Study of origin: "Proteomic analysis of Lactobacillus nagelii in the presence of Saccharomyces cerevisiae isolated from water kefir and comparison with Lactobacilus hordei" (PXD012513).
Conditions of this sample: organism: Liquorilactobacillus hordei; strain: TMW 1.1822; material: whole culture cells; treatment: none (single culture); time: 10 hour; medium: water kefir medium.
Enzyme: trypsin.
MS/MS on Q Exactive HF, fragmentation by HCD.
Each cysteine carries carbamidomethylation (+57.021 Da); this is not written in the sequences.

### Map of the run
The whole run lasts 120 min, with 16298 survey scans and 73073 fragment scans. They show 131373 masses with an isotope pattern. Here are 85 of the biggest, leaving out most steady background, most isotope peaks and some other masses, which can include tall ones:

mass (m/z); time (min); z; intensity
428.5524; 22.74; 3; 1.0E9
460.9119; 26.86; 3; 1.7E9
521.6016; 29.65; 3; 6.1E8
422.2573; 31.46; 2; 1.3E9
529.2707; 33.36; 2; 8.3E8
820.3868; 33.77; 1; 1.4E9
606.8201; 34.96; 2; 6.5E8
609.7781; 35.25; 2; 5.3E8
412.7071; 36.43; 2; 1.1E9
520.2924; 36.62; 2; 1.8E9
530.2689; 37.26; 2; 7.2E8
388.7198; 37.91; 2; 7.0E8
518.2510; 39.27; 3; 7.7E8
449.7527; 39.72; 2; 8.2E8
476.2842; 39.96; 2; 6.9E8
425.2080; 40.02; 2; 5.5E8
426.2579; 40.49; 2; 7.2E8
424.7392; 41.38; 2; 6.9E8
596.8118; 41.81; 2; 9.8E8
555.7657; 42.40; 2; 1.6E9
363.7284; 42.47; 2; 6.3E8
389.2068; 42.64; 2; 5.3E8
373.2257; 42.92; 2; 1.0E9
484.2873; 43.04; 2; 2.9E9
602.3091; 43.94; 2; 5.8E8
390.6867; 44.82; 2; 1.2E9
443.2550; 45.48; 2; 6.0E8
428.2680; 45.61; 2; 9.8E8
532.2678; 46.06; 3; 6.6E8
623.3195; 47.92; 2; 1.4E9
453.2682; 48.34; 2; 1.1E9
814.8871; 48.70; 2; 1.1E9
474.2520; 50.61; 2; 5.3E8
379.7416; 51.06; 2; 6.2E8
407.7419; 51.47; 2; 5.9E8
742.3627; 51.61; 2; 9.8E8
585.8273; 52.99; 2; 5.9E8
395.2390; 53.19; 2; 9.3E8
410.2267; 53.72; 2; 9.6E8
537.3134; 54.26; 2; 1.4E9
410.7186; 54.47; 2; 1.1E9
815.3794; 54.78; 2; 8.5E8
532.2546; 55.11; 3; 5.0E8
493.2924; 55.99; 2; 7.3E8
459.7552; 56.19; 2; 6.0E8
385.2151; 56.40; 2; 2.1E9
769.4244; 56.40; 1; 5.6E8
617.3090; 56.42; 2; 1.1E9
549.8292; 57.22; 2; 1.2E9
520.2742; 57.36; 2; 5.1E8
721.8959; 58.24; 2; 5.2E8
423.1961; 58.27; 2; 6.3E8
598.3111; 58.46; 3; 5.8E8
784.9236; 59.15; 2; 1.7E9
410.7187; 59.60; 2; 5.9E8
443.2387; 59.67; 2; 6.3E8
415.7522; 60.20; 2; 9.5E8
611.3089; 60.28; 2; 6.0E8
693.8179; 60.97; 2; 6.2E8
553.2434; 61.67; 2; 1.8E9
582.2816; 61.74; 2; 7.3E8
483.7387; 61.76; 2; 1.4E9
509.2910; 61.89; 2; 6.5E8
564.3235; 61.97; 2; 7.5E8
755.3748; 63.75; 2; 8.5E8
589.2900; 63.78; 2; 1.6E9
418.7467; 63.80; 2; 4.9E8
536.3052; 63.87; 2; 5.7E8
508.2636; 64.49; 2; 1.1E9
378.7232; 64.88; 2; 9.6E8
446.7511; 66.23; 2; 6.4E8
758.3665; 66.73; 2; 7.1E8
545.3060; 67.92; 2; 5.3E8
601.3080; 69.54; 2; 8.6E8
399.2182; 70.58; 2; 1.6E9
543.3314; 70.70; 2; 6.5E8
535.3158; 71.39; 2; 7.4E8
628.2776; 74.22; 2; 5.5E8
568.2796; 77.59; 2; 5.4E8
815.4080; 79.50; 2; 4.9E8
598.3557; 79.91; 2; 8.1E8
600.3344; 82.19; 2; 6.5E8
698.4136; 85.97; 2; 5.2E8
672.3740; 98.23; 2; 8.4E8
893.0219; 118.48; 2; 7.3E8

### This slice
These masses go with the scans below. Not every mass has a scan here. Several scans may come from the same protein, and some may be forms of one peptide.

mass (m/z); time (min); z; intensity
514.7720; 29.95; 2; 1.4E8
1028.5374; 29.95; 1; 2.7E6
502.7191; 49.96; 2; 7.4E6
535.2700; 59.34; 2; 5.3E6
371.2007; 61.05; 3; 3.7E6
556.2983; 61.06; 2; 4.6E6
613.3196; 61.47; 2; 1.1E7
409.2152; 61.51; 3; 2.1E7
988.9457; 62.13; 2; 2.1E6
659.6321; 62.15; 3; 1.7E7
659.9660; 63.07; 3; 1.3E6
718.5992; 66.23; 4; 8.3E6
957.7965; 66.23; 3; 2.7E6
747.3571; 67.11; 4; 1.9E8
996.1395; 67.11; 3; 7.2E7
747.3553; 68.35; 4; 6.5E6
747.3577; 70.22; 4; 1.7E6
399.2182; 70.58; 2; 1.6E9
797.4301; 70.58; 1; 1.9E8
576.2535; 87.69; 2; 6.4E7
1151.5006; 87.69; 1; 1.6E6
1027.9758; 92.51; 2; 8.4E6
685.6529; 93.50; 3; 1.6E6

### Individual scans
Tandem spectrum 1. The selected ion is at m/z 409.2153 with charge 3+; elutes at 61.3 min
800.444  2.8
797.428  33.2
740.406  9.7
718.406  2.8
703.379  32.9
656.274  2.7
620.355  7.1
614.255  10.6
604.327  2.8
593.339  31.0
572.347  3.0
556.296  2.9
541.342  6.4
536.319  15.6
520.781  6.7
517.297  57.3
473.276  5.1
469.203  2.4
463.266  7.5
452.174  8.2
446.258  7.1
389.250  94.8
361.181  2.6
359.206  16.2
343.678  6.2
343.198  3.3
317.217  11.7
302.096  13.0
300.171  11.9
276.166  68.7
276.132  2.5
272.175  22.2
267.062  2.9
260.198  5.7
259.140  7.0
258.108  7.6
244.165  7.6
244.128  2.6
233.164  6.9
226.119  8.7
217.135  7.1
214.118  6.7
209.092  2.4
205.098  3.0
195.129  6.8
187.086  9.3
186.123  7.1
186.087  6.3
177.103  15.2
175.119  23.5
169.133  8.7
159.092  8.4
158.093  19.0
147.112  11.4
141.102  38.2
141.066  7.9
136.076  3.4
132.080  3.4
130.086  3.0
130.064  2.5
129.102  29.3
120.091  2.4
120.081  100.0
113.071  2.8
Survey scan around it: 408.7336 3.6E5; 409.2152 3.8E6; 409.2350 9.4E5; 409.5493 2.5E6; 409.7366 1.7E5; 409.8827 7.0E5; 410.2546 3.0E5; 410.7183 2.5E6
Fragment ions: 175.119: y(1) +R; 276.166: y(2) +T; 389.250: y(3) +I; 195.129: y(3)++; 536.319: y(4) +F; 593.339: y(5) +G; 740.406: y(6) +F; 797.428: y(7) +G; 463.266: y(8)++ +K; 520.781: y(9)++ +D; 556.296: y(10)++ +A; 186.087: b(2) +NA; 259.140: y(2)-NH3; 186.123: y(3)-H2O++; 469.203: b(5)-NH3; 158.093: a(2); 177.103: int. GF-CO; 205.098: int. GF; 244.128: int. DK; 120.081: immonium F
Putative peptide: NADKGFGFITR
Estimated probability: 99%

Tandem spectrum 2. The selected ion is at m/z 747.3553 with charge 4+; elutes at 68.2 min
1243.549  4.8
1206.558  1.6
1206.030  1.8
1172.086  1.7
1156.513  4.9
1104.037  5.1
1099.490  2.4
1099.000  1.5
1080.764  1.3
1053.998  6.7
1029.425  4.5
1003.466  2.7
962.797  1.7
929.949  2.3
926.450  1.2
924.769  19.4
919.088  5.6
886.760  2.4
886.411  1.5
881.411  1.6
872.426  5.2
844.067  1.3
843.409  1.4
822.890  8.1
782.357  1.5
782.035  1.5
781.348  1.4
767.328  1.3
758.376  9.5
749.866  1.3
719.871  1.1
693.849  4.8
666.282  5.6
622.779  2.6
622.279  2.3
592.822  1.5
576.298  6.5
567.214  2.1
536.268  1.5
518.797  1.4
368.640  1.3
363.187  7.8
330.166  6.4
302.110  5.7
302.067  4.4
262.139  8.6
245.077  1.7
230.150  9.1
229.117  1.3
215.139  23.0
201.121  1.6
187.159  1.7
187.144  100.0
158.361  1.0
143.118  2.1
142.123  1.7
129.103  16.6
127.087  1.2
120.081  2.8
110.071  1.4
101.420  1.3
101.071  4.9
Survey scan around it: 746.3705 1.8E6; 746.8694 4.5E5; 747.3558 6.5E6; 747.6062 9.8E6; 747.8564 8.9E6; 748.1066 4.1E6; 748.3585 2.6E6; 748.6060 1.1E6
Fragment ions: 262.139: y(2) +KD; 363.187: y(3) +T; 576.298: y(5) +NV; 592.822: y(11)++; 693.849: y(13)++ +SD; 758.376: y(14)++ +E; 822.890: y(15)++ +E; 872.426: y(16)++ +V; 929.949: y(17)++ +D; 1003.466: y(18)++ +F; 1053.998: y(19)++ +T; 1172.086: y(21)++ +HV; 843.409: y(23)+++ +GQ; 886.411: y(24)+++ +E; 924.769: y(25)+++ +D; 215.139: b(2) +TL; 330.166: b(3) +D; 781.348: b(7); 1243.549: b(11); 622.279: b(11)++; 1156.513: b(21)++; 749.866: y(14)-NH3++; 187.144: a(2); 201.121: int. VT; 229.117: int. LD; 230.150: int. TK; 245.077: int. DE; 101.071: immonium Q; 110.071: immonium H; 120.081: immonium F; 622.779: b(11)++ iso1
Putative peptide: TLDEGQHVTFDVEESDRGPQAVNVTKD
Estimated probability: 99%

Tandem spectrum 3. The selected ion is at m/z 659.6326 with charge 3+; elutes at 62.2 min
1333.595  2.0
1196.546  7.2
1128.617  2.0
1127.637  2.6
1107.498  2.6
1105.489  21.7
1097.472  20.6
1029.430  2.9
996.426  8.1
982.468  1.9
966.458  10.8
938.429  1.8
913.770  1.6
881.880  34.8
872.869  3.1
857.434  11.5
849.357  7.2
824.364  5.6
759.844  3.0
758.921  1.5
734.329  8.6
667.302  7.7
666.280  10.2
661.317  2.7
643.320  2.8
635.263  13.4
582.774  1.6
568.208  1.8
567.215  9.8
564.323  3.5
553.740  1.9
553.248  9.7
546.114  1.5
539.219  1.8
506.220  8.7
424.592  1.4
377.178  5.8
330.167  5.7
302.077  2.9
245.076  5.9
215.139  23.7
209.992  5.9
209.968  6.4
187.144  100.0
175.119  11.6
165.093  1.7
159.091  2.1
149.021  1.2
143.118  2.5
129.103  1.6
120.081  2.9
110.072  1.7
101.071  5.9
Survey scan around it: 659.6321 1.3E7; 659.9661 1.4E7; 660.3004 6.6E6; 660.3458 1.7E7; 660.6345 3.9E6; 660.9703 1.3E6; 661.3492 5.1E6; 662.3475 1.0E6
Fragment ions: 175.119: y(1) +R; 377.178: y(3) +SD; 506.220: y(4) +E; 635.263: y(5) +E; 734.329: y(6) +V; 849.357: y(7) +D; 996.426: y(8) +F; 1097.472: y(9) +T; 1196.546: y(10) +V; 1333.595: y(11) +H; 667.302: y(11)++; 759.844: y(13)++ +GQ; 824.364: y(14)++ +E; 881.880: y(15)++ +D; 938.429: y(16)++ +L; 215.139: b(2) +TL; 330.167: b(3) +D; 872.869: y(15)-H2O++; 187.144: a(2); 245.076: int. DE; 101.071: immonium Q; 110.072: immonium H; 120.081: immonium F
Putative peptide: TLDEGQHVTFDVEESDR
Estimated probability: 99%

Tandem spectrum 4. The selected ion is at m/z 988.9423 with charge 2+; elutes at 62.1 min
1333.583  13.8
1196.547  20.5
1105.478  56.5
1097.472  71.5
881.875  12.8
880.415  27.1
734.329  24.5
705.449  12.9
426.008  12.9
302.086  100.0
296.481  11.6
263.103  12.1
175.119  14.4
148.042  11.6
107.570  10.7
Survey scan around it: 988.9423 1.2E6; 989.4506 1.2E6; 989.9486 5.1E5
Same neutral mass as scan 3, in a different charge state and at about the same time. Shared peaks include that scan's y(1), y(6), y(9), y(10), y(11) and y(15)++.
Fragment ions: 175.119: y(1) +R; 734.329: y(6); 1097.472: y(9) +TFD; 1196.547: y(10) +V; 1333.583: y(11) +H; 881.875: y(15)++; 880.415: b(8); 263.103: int. FD
Putative peptide: TLDEGQHVTFDVEESDR
Estimated probability: 90%

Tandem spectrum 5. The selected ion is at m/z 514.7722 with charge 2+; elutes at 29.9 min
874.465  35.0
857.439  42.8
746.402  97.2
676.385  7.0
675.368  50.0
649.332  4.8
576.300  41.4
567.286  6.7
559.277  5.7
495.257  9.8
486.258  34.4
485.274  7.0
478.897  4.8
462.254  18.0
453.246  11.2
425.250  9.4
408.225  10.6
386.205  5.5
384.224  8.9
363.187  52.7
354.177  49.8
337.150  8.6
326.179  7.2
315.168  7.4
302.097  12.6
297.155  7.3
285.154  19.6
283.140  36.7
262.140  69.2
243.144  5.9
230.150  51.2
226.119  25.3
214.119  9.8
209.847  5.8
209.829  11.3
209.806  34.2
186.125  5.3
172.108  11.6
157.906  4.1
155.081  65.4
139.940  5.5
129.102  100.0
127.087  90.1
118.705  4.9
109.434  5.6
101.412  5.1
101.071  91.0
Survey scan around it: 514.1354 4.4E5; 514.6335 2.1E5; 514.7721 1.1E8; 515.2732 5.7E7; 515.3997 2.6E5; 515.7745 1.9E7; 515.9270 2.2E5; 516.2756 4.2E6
Relative to scan 2, the neutral mass is about 1957.86 Da lighter. Recurring here: scan 2's y(2), y(3) and y(5).
Fragment ions: 262.140: y(2) +KD; 363.187: y(3) +T; 462.254: y(4) +V; 576.300: y(5) +N; 675.368: y(6) +V; 746.402: y(7) +A; 874.465: y(8) +Q; 486.258: y(9)++ +P; 155.081: b(2) +GP; 283.140: b(3) +Q; 354.177: b(4) +A; 453.246: b(5) +V; 567.286: b(6) +N; 559.277: y(5)-NH3; 857.439: y(8)-NH3; 337.150: b(4)-NH3; 649.332: b(7)-NH3; 127.087: a(2); 326.179: a(4); 425.250: a(5); 186.125: int. VN-CO; 214.119: int. VN; 226.119: int. PQ; 230.150: int. TK; 285.154: int. AVN; 297.155: int. PQA; 315.168: int. NVT; 384.224: int. AVNV; 101.071: immonium Q
Putative peptide: GPQAVNVTKD
Estimated probability: 99%

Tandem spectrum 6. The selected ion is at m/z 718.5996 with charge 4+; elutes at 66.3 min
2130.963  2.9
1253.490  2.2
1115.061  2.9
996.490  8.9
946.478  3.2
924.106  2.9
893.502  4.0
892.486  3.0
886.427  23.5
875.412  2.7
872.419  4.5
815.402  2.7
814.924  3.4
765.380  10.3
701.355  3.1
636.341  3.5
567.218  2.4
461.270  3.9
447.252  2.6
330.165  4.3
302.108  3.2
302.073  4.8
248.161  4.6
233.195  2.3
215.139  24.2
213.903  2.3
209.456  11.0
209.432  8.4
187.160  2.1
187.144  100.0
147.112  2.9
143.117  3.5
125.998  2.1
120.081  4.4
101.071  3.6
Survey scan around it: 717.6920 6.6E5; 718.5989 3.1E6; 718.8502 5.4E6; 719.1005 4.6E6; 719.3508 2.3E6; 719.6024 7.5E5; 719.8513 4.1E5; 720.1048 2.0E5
Against scan 2, this peptide measures about 115.02 Da lighter. Recurring here: that scan's b(2) and b(3). Moved by the same mass, divided by the ion's charge: scan 2's y(2) to 147.112 (y(1) here), y(3) to 248.161 (y(2) here), y(5) to 461.270 (y(4) here), y(13)++ to 636.341 (y(12)++ here), y(15)++ to 765.380 (y(14)++ here).
Fragment ions: 147.112: y(1) +K; 248.161: y(2) +T; 461.270: y(4) +NV; 636.341: y(12)++; 765.380: y(14)++ +EE; 814.924: y(15)++ +V; 872.419: y(16)++ +D; 996.490: y(18)++ +TF; 886.427: y(24)+++; 924.106: y(25)+++ +L; 215.139: b(2) +TL; 330.165: b(3) +D; 875.412: b(24)+++; 187.144: a(2); 101.071: immonium Q; 120.081: immonium F
Putative peptide: TLDEGQHVTFDVEESDRGPQAVNVTK
Estimated probability: 90%

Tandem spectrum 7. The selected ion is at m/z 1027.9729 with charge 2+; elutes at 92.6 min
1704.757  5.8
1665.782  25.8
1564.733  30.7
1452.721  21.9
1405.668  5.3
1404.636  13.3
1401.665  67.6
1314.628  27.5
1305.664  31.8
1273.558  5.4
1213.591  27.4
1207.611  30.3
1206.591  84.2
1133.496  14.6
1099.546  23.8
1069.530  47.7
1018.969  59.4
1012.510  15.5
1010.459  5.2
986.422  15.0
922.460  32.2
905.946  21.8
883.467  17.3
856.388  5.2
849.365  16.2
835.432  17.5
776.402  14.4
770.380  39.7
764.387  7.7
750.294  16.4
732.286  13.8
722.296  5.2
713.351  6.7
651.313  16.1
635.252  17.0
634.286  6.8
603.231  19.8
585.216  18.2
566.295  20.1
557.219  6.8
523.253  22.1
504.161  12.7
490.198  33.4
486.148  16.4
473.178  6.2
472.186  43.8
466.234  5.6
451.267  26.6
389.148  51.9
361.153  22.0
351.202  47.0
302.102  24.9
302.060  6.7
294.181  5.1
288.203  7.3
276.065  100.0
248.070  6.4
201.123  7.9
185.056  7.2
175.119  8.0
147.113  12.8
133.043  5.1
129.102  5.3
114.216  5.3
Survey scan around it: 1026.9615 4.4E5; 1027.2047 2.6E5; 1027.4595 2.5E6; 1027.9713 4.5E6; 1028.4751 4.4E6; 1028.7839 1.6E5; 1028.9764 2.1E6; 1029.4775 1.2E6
Fragment ions: 147.113: y(1) +K; 294.181: y(2) +F; 351.202: y(3) +G; 466.234: y(4) +D; 523.253: y(5) +G; 651.313: y(6) +Q; 764.387: y(7) +I; 835.432: y(8) +A; 922.460: y(9) +S; 1069.530: y(10) +F; 1206.591: y(11) +H; 1305.664: y(12) +V; 1452.721: y(13) +F; 776.402: y(14)++ +V; 905.946: y(17)++ +GSD; 302.102: b(3) +EDG; 504.161: b(5) +SD; 603.231: b(6) +V; 750.294: b(7) +F; 849.365: b(8) +V; 986.422: b(9) +H; 1133.496: b(10) +F; 1404.636: b(13) +SAI; 1704.757: b(16) +QGD; 129.102: y(1)-H2O; 634.286: y(6)-NH3; 486.148: b(5)-H2O; 585.216: b(6)-H2O; 732.286: b(7)-H2O; 1273.558: b(12)-H2O; 722.296: a(7); 1018.969: parent-H2O++
Putative peptide: EDGSDVFVHFSAIQGDGFK
Estimated probability: 99%

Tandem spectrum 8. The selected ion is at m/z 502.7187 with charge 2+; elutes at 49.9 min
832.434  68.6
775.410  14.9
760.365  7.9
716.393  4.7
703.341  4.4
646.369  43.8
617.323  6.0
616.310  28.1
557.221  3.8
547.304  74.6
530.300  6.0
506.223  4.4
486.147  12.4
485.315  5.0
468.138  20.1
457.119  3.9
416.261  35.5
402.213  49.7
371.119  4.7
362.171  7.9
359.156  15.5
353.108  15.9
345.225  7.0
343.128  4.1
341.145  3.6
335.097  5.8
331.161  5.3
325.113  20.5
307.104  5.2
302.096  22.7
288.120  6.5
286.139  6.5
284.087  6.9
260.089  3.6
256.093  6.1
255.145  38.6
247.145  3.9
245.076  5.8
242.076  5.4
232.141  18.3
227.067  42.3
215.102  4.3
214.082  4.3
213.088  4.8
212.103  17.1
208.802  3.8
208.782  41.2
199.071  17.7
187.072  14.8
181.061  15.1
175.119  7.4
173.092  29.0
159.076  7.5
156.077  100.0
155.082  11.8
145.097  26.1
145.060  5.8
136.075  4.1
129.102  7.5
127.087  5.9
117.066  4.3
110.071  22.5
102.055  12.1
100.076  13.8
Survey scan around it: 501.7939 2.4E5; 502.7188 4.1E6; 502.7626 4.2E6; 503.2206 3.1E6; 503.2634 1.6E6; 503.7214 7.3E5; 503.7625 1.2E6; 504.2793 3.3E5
Fragment ions: 156.077: y(1) +H; 255.145: y(2) +V; 402.213: y(3) +F; 616.310: y(5) +DV; 703.341: y(6) +S; 760.365: y(7) +G; 245.076: b(2) +ED; 302.096: b(3) +G; 227.067: b(2)-H2O; 284.087: b(3)-H2O; 371.119: b(4)-H2O; 486.147: b(5)-H2O; 102.055: a(1); 242.076: int. DGS-H2O; 260.089: int. DGS; 359.156: int. GSDV; 362.171: int. DVF; 110.071: immonium H
Putative peptide: EDGSDVFVH
Estimated probability: 99%

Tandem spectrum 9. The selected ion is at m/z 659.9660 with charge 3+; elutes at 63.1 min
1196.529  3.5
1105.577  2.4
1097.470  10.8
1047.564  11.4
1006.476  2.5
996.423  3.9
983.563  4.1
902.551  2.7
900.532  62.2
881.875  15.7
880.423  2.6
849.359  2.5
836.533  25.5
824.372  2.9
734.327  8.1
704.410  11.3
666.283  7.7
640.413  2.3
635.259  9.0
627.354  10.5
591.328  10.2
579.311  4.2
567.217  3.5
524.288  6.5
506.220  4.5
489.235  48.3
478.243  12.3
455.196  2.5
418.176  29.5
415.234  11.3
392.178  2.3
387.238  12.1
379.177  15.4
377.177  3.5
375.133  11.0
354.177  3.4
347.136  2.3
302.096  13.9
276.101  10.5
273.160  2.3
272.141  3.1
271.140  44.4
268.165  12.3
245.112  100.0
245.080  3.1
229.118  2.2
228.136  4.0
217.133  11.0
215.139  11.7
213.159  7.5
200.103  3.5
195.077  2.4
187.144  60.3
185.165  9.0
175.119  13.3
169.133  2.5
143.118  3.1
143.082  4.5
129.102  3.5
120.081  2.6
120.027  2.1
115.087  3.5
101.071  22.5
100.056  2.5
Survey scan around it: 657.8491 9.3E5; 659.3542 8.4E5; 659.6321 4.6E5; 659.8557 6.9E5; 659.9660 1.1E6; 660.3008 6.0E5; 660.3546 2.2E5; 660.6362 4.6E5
Fragment ions: 175.119: y(1) +R; 377.177: y(3) +SD; 506.220: y(4) +E; 635.259: y(5) +E; 734.327: y(6) +V; 849.359: y(7) +D; 996.423: y(8) +F; 1097.470: y(9) +T; 1196.529: y(10) +V; 824.372: y(14)++; 881.875: y(15)++ +D; 215.139: b(2) +TL; 880.423: b(8); 272.141: y(2)-H2O; 187.144: a(2); 302.096: int. DEG; 101.071: immonium Q; 120.081: immonium F
Putative peptide: TLDEGQHVTFDVEESDR as its M+1 isotope
Estimated probability: 99%

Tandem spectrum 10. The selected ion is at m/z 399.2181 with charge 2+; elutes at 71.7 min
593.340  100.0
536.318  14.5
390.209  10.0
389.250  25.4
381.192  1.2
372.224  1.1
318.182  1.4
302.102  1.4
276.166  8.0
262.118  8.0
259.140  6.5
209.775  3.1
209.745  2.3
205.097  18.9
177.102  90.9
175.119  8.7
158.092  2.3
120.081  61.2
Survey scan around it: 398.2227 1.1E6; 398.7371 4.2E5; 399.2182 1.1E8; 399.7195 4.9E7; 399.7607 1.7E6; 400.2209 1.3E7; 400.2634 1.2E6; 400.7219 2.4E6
Compared with scan 1, this peptide measures about 428.20 Da lighter. Recurring here: scan 1's y(1), y(2), y(3), y(4) and y(5).
Fragment ions: 175.119: y(1) +R; 276.166: y(2) +T; 389.250: y(3) +I; 536.318: y(4) +F; 593.340: y(5) +G; 205.097: b(2) +GF; 262.118: b(3) +G; 158.092: y(1)-NH3; 259.140: y(2)-NH3; 372.224: y(3)-NH3; 177.102: a(2); 390.209: parent-H2O++; 318.182: int. GFI; 120.081: immonium F
Putative peptide: GFGFITR
Estimated probability: 99%

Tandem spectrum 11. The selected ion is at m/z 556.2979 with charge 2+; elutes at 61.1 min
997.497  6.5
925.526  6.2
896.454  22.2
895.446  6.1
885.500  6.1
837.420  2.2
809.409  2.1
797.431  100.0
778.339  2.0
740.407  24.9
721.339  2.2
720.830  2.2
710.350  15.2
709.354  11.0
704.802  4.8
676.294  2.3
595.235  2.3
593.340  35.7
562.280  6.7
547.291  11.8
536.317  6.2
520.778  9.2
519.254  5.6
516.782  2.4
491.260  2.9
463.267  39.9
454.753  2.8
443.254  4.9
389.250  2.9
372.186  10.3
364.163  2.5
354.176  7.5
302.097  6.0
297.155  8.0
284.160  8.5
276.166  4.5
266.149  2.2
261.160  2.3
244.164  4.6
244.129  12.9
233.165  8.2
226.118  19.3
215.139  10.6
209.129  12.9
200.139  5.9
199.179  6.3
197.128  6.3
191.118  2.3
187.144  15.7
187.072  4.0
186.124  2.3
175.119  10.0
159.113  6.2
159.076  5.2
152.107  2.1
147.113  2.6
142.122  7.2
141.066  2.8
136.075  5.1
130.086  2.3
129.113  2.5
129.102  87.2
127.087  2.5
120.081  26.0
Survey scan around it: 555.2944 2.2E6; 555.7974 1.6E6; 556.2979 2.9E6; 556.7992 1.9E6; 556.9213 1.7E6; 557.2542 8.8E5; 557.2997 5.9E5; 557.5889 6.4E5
Compared with scan 1, the neutral mass is about 114.04 Da lighter. Shared peaks include that scan's y(2), y(3), y(4), y(5), y(6), y(7), y(8)++ and y(9)++.
Fragment ions: 175.119: y(1) +R; 276.166: y(2) +T; 389.250: y(3) +I; 536.317: y(4) +F; 593.340: y(5) +G; 740.407: y(6) +F; 797.431: y(7) +G; 925.526: y(8) +K; 463.267: y(8)++; 520.778: y(9)++ +D; 187.072: b(2) +AD; 372.186: b(4) +KG; 519.254: b(5) +F; 454.753: y(8)-NH3++; 297.155: b(3)-H2O; 354.176: b(4)-H2O; 159.076: a(2); 491.260: a(5); 547.291: parent-H2O++; 186.124: int. KG; 187.144: int. IT-CO; 197.128: int. IT-H2O; 215.139: int. IT; 233.165: int. FI-CO; 244.129: int. DK; 261.160: int. FI; 120.081: immonium F; 129.113: immonium R
Putative peptide: ADKGFGFITR
Estimated probability: 99%

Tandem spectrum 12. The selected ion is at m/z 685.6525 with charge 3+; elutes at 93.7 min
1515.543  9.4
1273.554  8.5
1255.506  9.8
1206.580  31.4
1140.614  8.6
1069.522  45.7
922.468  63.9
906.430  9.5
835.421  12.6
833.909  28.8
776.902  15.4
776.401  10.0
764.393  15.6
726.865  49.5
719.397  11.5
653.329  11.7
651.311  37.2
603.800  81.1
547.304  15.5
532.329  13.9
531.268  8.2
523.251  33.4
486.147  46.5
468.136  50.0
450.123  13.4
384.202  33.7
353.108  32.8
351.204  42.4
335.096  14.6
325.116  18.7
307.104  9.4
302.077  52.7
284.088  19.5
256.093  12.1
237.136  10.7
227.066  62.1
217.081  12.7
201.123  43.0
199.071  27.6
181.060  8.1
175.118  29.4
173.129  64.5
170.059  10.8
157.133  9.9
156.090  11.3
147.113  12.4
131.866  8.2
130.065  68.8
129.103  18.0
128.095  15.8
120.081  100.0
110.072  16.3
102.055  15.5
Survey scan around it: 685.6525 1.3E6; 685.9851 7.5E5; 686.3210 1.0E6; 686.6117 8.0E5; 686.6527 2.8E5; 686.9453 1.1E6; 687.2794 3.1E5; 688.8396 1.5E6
Same neutral mass as scan 7, in a different charge state. Recurring here: that scan's y(5), y(6), y(7), y(8), y(9), y(10), y(11) and y(14)++.
Fragment ions: 147.113: y(1) +K; 351.204: y(3) +GF; 523.251: y(5) +GD; 651.311: y(6) +Q; 764.393: y(7) +I; 835.421: y(8) +A; 922.468: y(9) +S; 1069.522: y(10) +F; 1206.580: y(11) +H; 603.800: y(11)++; 653.329: y(12)++ +V; 726.865: y(13)++ +F; 776.401: y(14)++ +V; 833.909: y(15)++ +D; 129.103: y(1)-H2O; 227.066: b(2)-H2O; 284.088: b(3)-H2O; 486.147: b(5)-H2O; 1273.554: b(12)-H2O; 102.055: a(1); 217.081: a(2); 237.136: int. VH; 384.202: int. FVH; 531.268: int. FVHF; 110.072: immonium H; 120.081: immonium F; 776.902: y(14)++ iso1
Putative peptide: EDGSDVFVHFSAIQGDGFK
Estimated probability: 99%

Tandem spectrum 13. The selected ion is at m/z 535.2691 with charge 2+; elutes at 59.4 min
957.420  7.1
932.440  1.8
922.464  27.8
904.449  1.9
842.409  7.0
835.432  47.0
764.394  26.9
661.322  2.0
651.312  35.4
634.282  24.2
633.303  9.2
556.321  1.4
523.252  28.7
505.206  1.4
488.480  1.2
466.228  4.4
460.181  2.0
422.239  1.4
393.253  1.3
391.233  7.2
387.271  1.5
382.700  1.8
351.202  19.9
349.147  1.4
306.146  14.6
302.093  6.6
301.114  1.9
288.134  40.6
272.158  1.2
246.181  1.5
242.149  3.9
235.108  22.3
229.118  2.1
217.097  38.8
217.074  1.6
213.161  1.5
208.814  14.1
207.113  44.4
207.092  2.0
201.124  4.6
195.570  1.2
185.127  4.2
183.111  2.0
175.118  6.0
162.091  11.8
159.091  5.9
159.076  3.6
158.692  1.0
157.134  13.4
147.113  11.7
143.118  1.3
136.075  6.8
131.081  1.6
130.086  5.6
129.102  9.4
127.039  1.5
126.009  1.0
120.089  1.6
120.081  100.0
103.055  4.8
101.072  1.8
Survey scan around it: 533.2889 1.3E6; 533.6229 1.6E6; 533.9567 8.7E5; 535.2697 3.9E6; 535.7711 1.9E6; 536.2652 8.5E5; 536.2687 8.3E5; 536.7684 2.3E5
Against scan 7, the neutral mass is about 985.41 Da lighter. The peaks in common include scan 7's y(1), y(3), y(4), y(5), y(6), y(7), y(8) and y(9).
Fragment ions: 147.113: y(1) +K; 351.202: y(3) +GF; 466.228: y(4) +D; 523.252: y(5) +G; 651.312: y(6) +Q; 764.394: y(7) +I; 382.700: y(7)++; 835.432: y(8) +A; 922.464: y(9) +S; 235.108: b(2) +FS; 306.146: b(3) +A; 129.102: y(1)-H2O; 130.086: y(1)-NH3; 633.303: y(6)-H2O; 634.282: y(6)-NH3; 904.449: y(9)-H2O; 217.097: b(2)-H2O; 288.134: b(3)-H2O; 207.113: a(2); 131.081: int. SA-CO; 157.134: int. AI-CO; 159.076: int. SA; 185.127: int. AI; 242.149: int. IQ; 272.158: int. SAI; 301.114: int. QGD; 101.072: immonium Q; 120.081: immonium F
Putative peptide: FSAIQGDGFK
Estimated probability: 99%

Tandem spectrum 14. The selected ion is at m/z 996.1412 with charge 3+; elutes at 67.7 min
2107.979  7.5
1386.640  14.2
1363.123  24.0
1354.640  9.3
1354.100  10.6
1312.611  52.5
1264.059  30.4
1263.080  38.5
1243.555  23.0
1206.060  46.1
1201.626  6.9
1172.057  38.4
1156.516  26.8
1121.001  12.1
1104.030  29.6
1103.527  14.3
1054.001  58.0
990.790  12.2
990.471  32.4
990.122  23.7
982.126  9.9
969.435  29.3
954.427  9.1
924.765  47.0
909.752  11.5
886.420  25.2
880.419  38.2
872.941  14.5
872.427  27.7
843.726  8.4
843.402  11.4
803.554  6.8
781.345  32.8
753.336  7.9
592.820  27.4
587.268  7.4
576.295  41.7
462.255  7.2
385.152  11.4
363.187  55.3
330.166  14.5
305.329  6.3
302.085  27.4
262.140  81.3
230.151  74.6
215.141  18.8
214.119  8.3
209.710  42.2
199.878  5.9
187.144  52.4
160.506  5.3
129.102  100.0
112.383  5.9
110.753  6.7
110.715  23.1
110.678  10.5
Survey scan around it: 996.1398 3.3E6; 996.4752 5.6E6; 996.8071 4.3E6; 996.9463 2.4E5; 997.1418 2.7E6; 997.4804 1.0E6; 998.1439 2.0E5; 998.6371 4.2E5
The same neutral mass as scan 2, in a different charge state and at about the same time. Recurring here: scan 2's y(2), y(3), y(5), y(11)++, y(16)++, y(19)++, y(24)+++ and y(25)+++.
Fragment ions: 262.140: y(2) +KD; 363.187: y(3) +T; 462.255: y(4) +V; 576.295: y(5) +N; 592.820: y(11)++; 872.427: y(16)++; 1054.001: y(19)++ +TFD; 1103.527: y(20)++ +V; 1172.057: y(21)++ +H; 886.420: y(24)+++ +EGQ; 1386.640: y(25)++ +D; 924.765: y(25)+++; 215.141: b(2) +TL; 330.166: b(3) +D; 781.345: b(7); 880.419: b(8) +V; 1243.555: b(11) +TFD; 1121.001: b(20)++; 1156.516: b(21)++ +A; 1206.060: b(22)++ +V; 1263.080: b(23)++ +N; 1312.611: b(24)++ +V; 1363.123: b(25)++ +T; 1354.640: b(25)-NH3++; 187.144: a(2); 990.122: parent-H2O+++; 990.471: parent-NH3+++; 214.119: int. VN; 230.151: int. TK; 1104.030: y(20)++ iso1
Putative peptide: TLDEGQHVTFDVEESDRGPQAVNVTKD
Estimated probability: 99%

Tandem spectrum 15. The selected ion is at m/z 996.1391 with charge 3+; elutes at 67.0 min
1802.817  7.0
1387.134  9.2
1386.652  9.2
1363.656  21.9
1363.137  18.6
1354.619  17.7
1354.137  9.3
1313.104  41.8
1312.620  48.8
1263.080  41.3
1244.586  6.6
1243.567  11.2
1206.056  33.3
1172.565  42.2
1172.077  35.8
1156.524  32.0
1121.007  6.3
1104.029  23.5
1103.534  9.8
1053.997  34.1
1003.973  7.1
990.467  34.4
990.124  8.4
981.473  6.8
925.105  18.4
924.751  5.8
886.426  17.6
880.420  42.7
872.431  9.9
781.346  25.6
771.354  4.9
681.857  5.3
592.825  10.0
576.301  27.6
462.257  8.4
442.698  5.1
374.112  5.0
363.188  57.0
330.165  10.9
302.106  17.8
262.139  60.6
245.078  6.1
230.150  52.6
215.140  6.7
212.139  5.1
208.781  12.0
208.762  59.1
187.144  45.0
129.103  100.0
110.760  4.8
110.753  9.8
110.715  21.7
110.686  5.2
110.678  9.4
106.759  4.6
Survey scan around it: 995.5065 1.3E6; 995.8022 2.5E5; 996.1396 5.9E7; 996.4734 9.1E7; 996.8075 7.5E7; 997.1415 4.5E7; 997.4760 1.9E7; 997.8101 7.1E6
The same neutral mass as scan 2, in a different charge state. The peaks in common include that scan's y(2), y(3), y(5), y(11)++, y(16)++, y(19)++, y(21)++ and y(24)+++.
Fragment ions: 262.139: y(2) +KD; 363.188: y(3) +T; 462.257: y(4) +V; 576.301: y(5) +N; 592.825: y(11)++; 872.431: y(16)++; 1053.997: y(19)++ +TFD; 1103.534: y(20)++ +V; 1172.077: y(21)++ +H; 886.426: y(24)+++ +EGQ; 1386.652: y(25)++ +D; 215.140: b(2) +TL; 330.165: b(3) +D; 781.346: b(7); 880.420: b(8) +V; 981.473: b(9) +T; 1243.567: b(11) +FD; 1121.007: b(20)++; 1156.524: b(21)++ +A; 1206.056: b(22)++ +V; 1263.080: b(23)++ +N; 1312.620: b(24)++ +V; 1363.137: b(25)++ +T; 1354.137: b(25)-H2O++; 1354.619: b(25)-NH3++; 187.144: a(2); 990.124: parent-H2O+++; 990.467: parent-NH3+++; 212.139: int. TK-H2O; 230.150: int. TK; 245.078: int. DE; 1104.029: y(20)++ iso1
Putative peptide: TLDEGQHVTFDVEESDRGPQAVNVTKD
Estimated probability: 99%

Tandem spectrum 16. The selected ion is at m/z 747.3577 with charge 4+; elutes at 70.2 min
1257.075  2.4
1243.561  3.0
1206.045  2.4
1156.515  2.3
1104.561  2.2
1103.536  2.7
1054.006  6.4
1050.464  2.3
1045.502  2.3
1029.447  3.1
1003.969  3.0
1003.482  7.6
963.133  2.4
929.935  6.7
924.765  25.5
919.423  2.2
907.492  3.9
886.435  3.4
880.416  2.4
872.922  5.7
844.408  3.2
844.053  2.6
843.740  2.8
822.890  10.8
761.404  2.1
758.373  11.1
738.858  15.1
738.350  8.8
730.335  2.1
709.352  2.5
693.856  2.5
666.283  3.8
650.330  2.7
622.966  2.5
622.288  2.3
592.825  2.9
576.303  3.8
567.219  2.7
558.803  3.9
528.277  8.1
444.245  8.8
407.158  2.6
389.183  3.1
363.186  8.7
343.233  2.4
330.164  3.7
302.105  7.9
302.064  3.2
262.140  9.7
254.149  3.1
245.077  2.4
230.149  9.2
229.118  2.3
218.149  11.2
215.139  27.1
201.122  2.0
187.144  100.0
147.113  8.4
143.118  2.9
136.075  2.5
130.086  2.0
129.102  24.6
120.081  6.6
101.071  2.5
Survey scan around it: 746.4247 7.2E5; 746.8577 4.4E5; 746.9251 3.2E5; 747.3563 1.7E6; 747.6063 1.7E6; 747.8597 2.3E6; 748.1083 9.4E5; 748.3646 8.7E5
Same neutral mass as scan 14, in a different charge state, but 3 min later. Recurring here: that scan's y(2), y(3), y(5), y(11)++, y(19)++, y(20)++, y(24)+++ and y(25)+++.
Fragment ions: 262.140: y(2) +KD; 363.186: y(3) +T; 576.303: y(5) +NV; 592.825: y(11)++; 650.330: y(12)++ +D; 693.856: y(13)++ +S; 758.373: y(14)++ +E; 822.890: y(15)++ +E; 929.935: y(17)++ +DV; 1003.482: y(18)++ +F; 1054.006: y(19)++ +T; 1103.536: y(20)++ +V; 886.435: y(24)+++; 924.765: y(25)+++ +D; 215.139: b(2) +TL; 330.164: b(3) +D; 880.416: b(8); 1243.561: b(11) +TFD; 622.288: b(11)++; 1156.515: b(21)++; 1206.045: b(22)++ +V; 444.245: y(4)-H2O; 1045.502: y(19)-NH3++; 187.144: a(2); 201.122: int. VT; 229.118: int. LD; 230.149: int. TK; 245.077: int. DE; 101.071: immonium Q; 120.081: immonium F
Putative peptide: TLDEGQHVTFDVEESDRGPQAVNVTKD
Estimated probability: 99%

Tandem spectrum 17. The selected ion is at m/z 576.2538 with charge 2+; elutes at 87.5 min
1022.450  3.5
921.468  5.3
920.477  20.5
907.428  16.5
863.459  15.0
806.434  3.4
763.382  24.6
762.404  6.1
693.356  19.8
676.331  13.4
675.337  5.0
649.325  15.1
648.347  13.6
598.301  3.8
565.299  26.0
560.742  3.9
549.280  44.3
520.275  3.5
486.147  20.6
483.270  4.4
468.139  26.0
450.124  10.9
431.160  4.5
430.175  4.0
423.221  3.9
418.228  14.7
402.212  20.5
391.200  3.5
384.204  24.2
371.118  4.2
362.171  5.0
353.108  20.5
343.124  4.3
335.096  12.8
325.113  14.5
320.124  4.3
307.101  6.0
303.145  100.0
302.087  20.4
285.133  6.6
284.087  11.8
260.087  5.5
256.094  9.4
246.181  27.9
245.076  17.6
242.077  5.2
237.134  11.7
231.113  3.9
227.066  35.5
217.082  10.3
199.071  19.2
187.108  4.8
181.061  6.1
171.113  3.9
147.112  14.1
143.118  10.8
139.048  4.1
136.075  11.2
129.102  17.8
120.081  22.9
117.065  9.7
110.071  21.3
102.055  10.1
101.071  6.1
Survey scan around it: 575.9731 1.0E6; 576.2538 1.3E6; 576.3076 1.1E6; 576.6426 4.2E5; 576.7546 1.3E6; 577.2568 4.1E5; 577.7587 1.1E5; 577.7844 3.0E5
Compared with scan 8, the neutral mass is about 147.07 Da heavier. Shared peaks include that scan's b(2). Shifted by that mass: scan 8's y(1) to 303.145 (y(2) here), y(2) to 402.212 (y(3) here), y(3) to 549.280 (y(4) here), y(5) to 763.382 (y(6) here), y(7) to 907.428 (y(8) here).
Fragment ions: 303.145: y(2) +HF; 402.212: y(3) +V; 549.280: y(4) +F; 648.347: y(5) +V; 763.382: y(6) +D; 907.428: y(8) +GS; 1022.450: y(9) +D; 245.076: b(2) +ED; 285.133: y(2)-H2O; 384.204: y(3)-H2O; 227.066: b(2)-H2O; 284.087: b(3)-H2O; 371.118: b(4)-H2O; 486.147: b(5)-H2O; 102.055: a(1); 217.082: a(2); 237.134: int. VH; 242.077: int. DGS-H2O; 260.087: int. DGS; 362.171: int. DVF; 483.270: int. VFVH; 110.071: immonium H; 120.081: immonium F
Putative peptide: EDGSDVFVHF
Estimated probability: 99%

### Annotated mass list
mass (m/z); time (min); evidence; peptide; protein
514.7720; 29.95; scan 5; GPQAVNVTKD; Cold-shock protein (A0A3S6QM11)
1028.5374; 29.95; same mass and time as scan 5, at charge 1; GPQAVNVTKD; Cold-shock protein (A0A3S6QM11)
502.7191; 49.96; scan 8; EDGSDVFVH; Cold-shock protein (A0A3S6QM11)
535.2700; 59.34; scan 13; FSAIQGDGFK; Cold-shock protein (A0A3S6QM11)
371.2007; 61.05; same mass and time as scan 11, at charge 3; ADKGFGFITR; Cold-shock protein (A0A3S6QM11)
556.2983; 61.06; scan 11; ADKGFGFITR; Cold-shock protein (A0A3S6QM11)
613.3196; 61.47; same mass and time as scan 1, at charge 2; NADKGFGFITR; Cold-shock protein (A0A3S6QM11)
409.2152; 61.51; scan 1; NADKGFGFITR; Cold-shock protein (A0A3S6QM11)
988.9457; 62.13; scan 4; TLDEGQHVTFDVEESDR; Cold-shock protein (A0A3S6QM11)
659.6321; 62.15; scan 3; TLDEGQHVTFDVEESDR; Cold-shock protein (A0A3S6QM11)
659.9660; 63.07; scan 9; TLDEGQHVTFDVEESDR as its M+1 isotope; Cold-shock protein (A0A3S6QM11)
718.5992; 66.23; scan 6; TLDEGQHVTFDVEESDRGPQAVNVTK; Cold-shock protein (A0A3S6QM11)
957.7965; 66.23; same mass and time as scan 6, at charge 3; TLDEGQHVTFDVEESDRGPQAVNVTK; Cold-shock protein (A0A3S6QM11)
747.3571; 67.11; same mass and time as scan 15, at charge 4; TLDEGQHVTFDVEESDRGPQAVNVTKD; Cold-shock protein (A0A3S6QM11)
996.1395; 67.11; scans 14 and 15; TLDEGQHVTFDVEESDRGPQAVNVTKD; Cold-shock protein (A0A3S6QM11)
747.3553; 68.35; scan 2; TLDEGQHVTFDVEESDRGPQAVNVTKD; Cold-shock protein (A0A3S6QM11)
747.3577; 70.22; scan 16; TLDEGQHVTFDVEESDRGPQAVNVTKD; Cold-shock protein (A0A3S6QM11)
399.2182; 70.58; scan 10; GFGFITR; Cold-shock protein (A0A3S6QM11)
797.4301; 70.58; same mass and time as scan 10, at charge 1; GFGFITR; Cold-shock protein (A0A3S6QM11)
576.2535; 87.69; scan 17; EDGSDVFVHF; Cold-shock protein (A0A3S6QM11)
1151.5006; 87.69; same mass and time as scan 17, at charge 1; EDGSDVFVHF; Cold-shock protein (A0A3S6QM11)
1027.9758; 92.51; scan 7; EDGSDVFVHFSAIQGDGFK; Cold-shock protein (A0A3S6QM11)
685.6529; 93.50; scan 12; EDGSDVFVHFSAIQGDGFK; Cold-shock protein (A0A3S6QM11)

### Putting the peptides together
- Scans 1, 2, 3, 4, 5, 6, 7, 8, 9, 10, 11, 12, 13, 14, 15, 16 and 17: 11 peptides of Cold-shock protein (BSQ49_01360, A0A3S6QM11, Liquorilactobacillus hordei). These scans cover residues 10-66 of its 66 residues.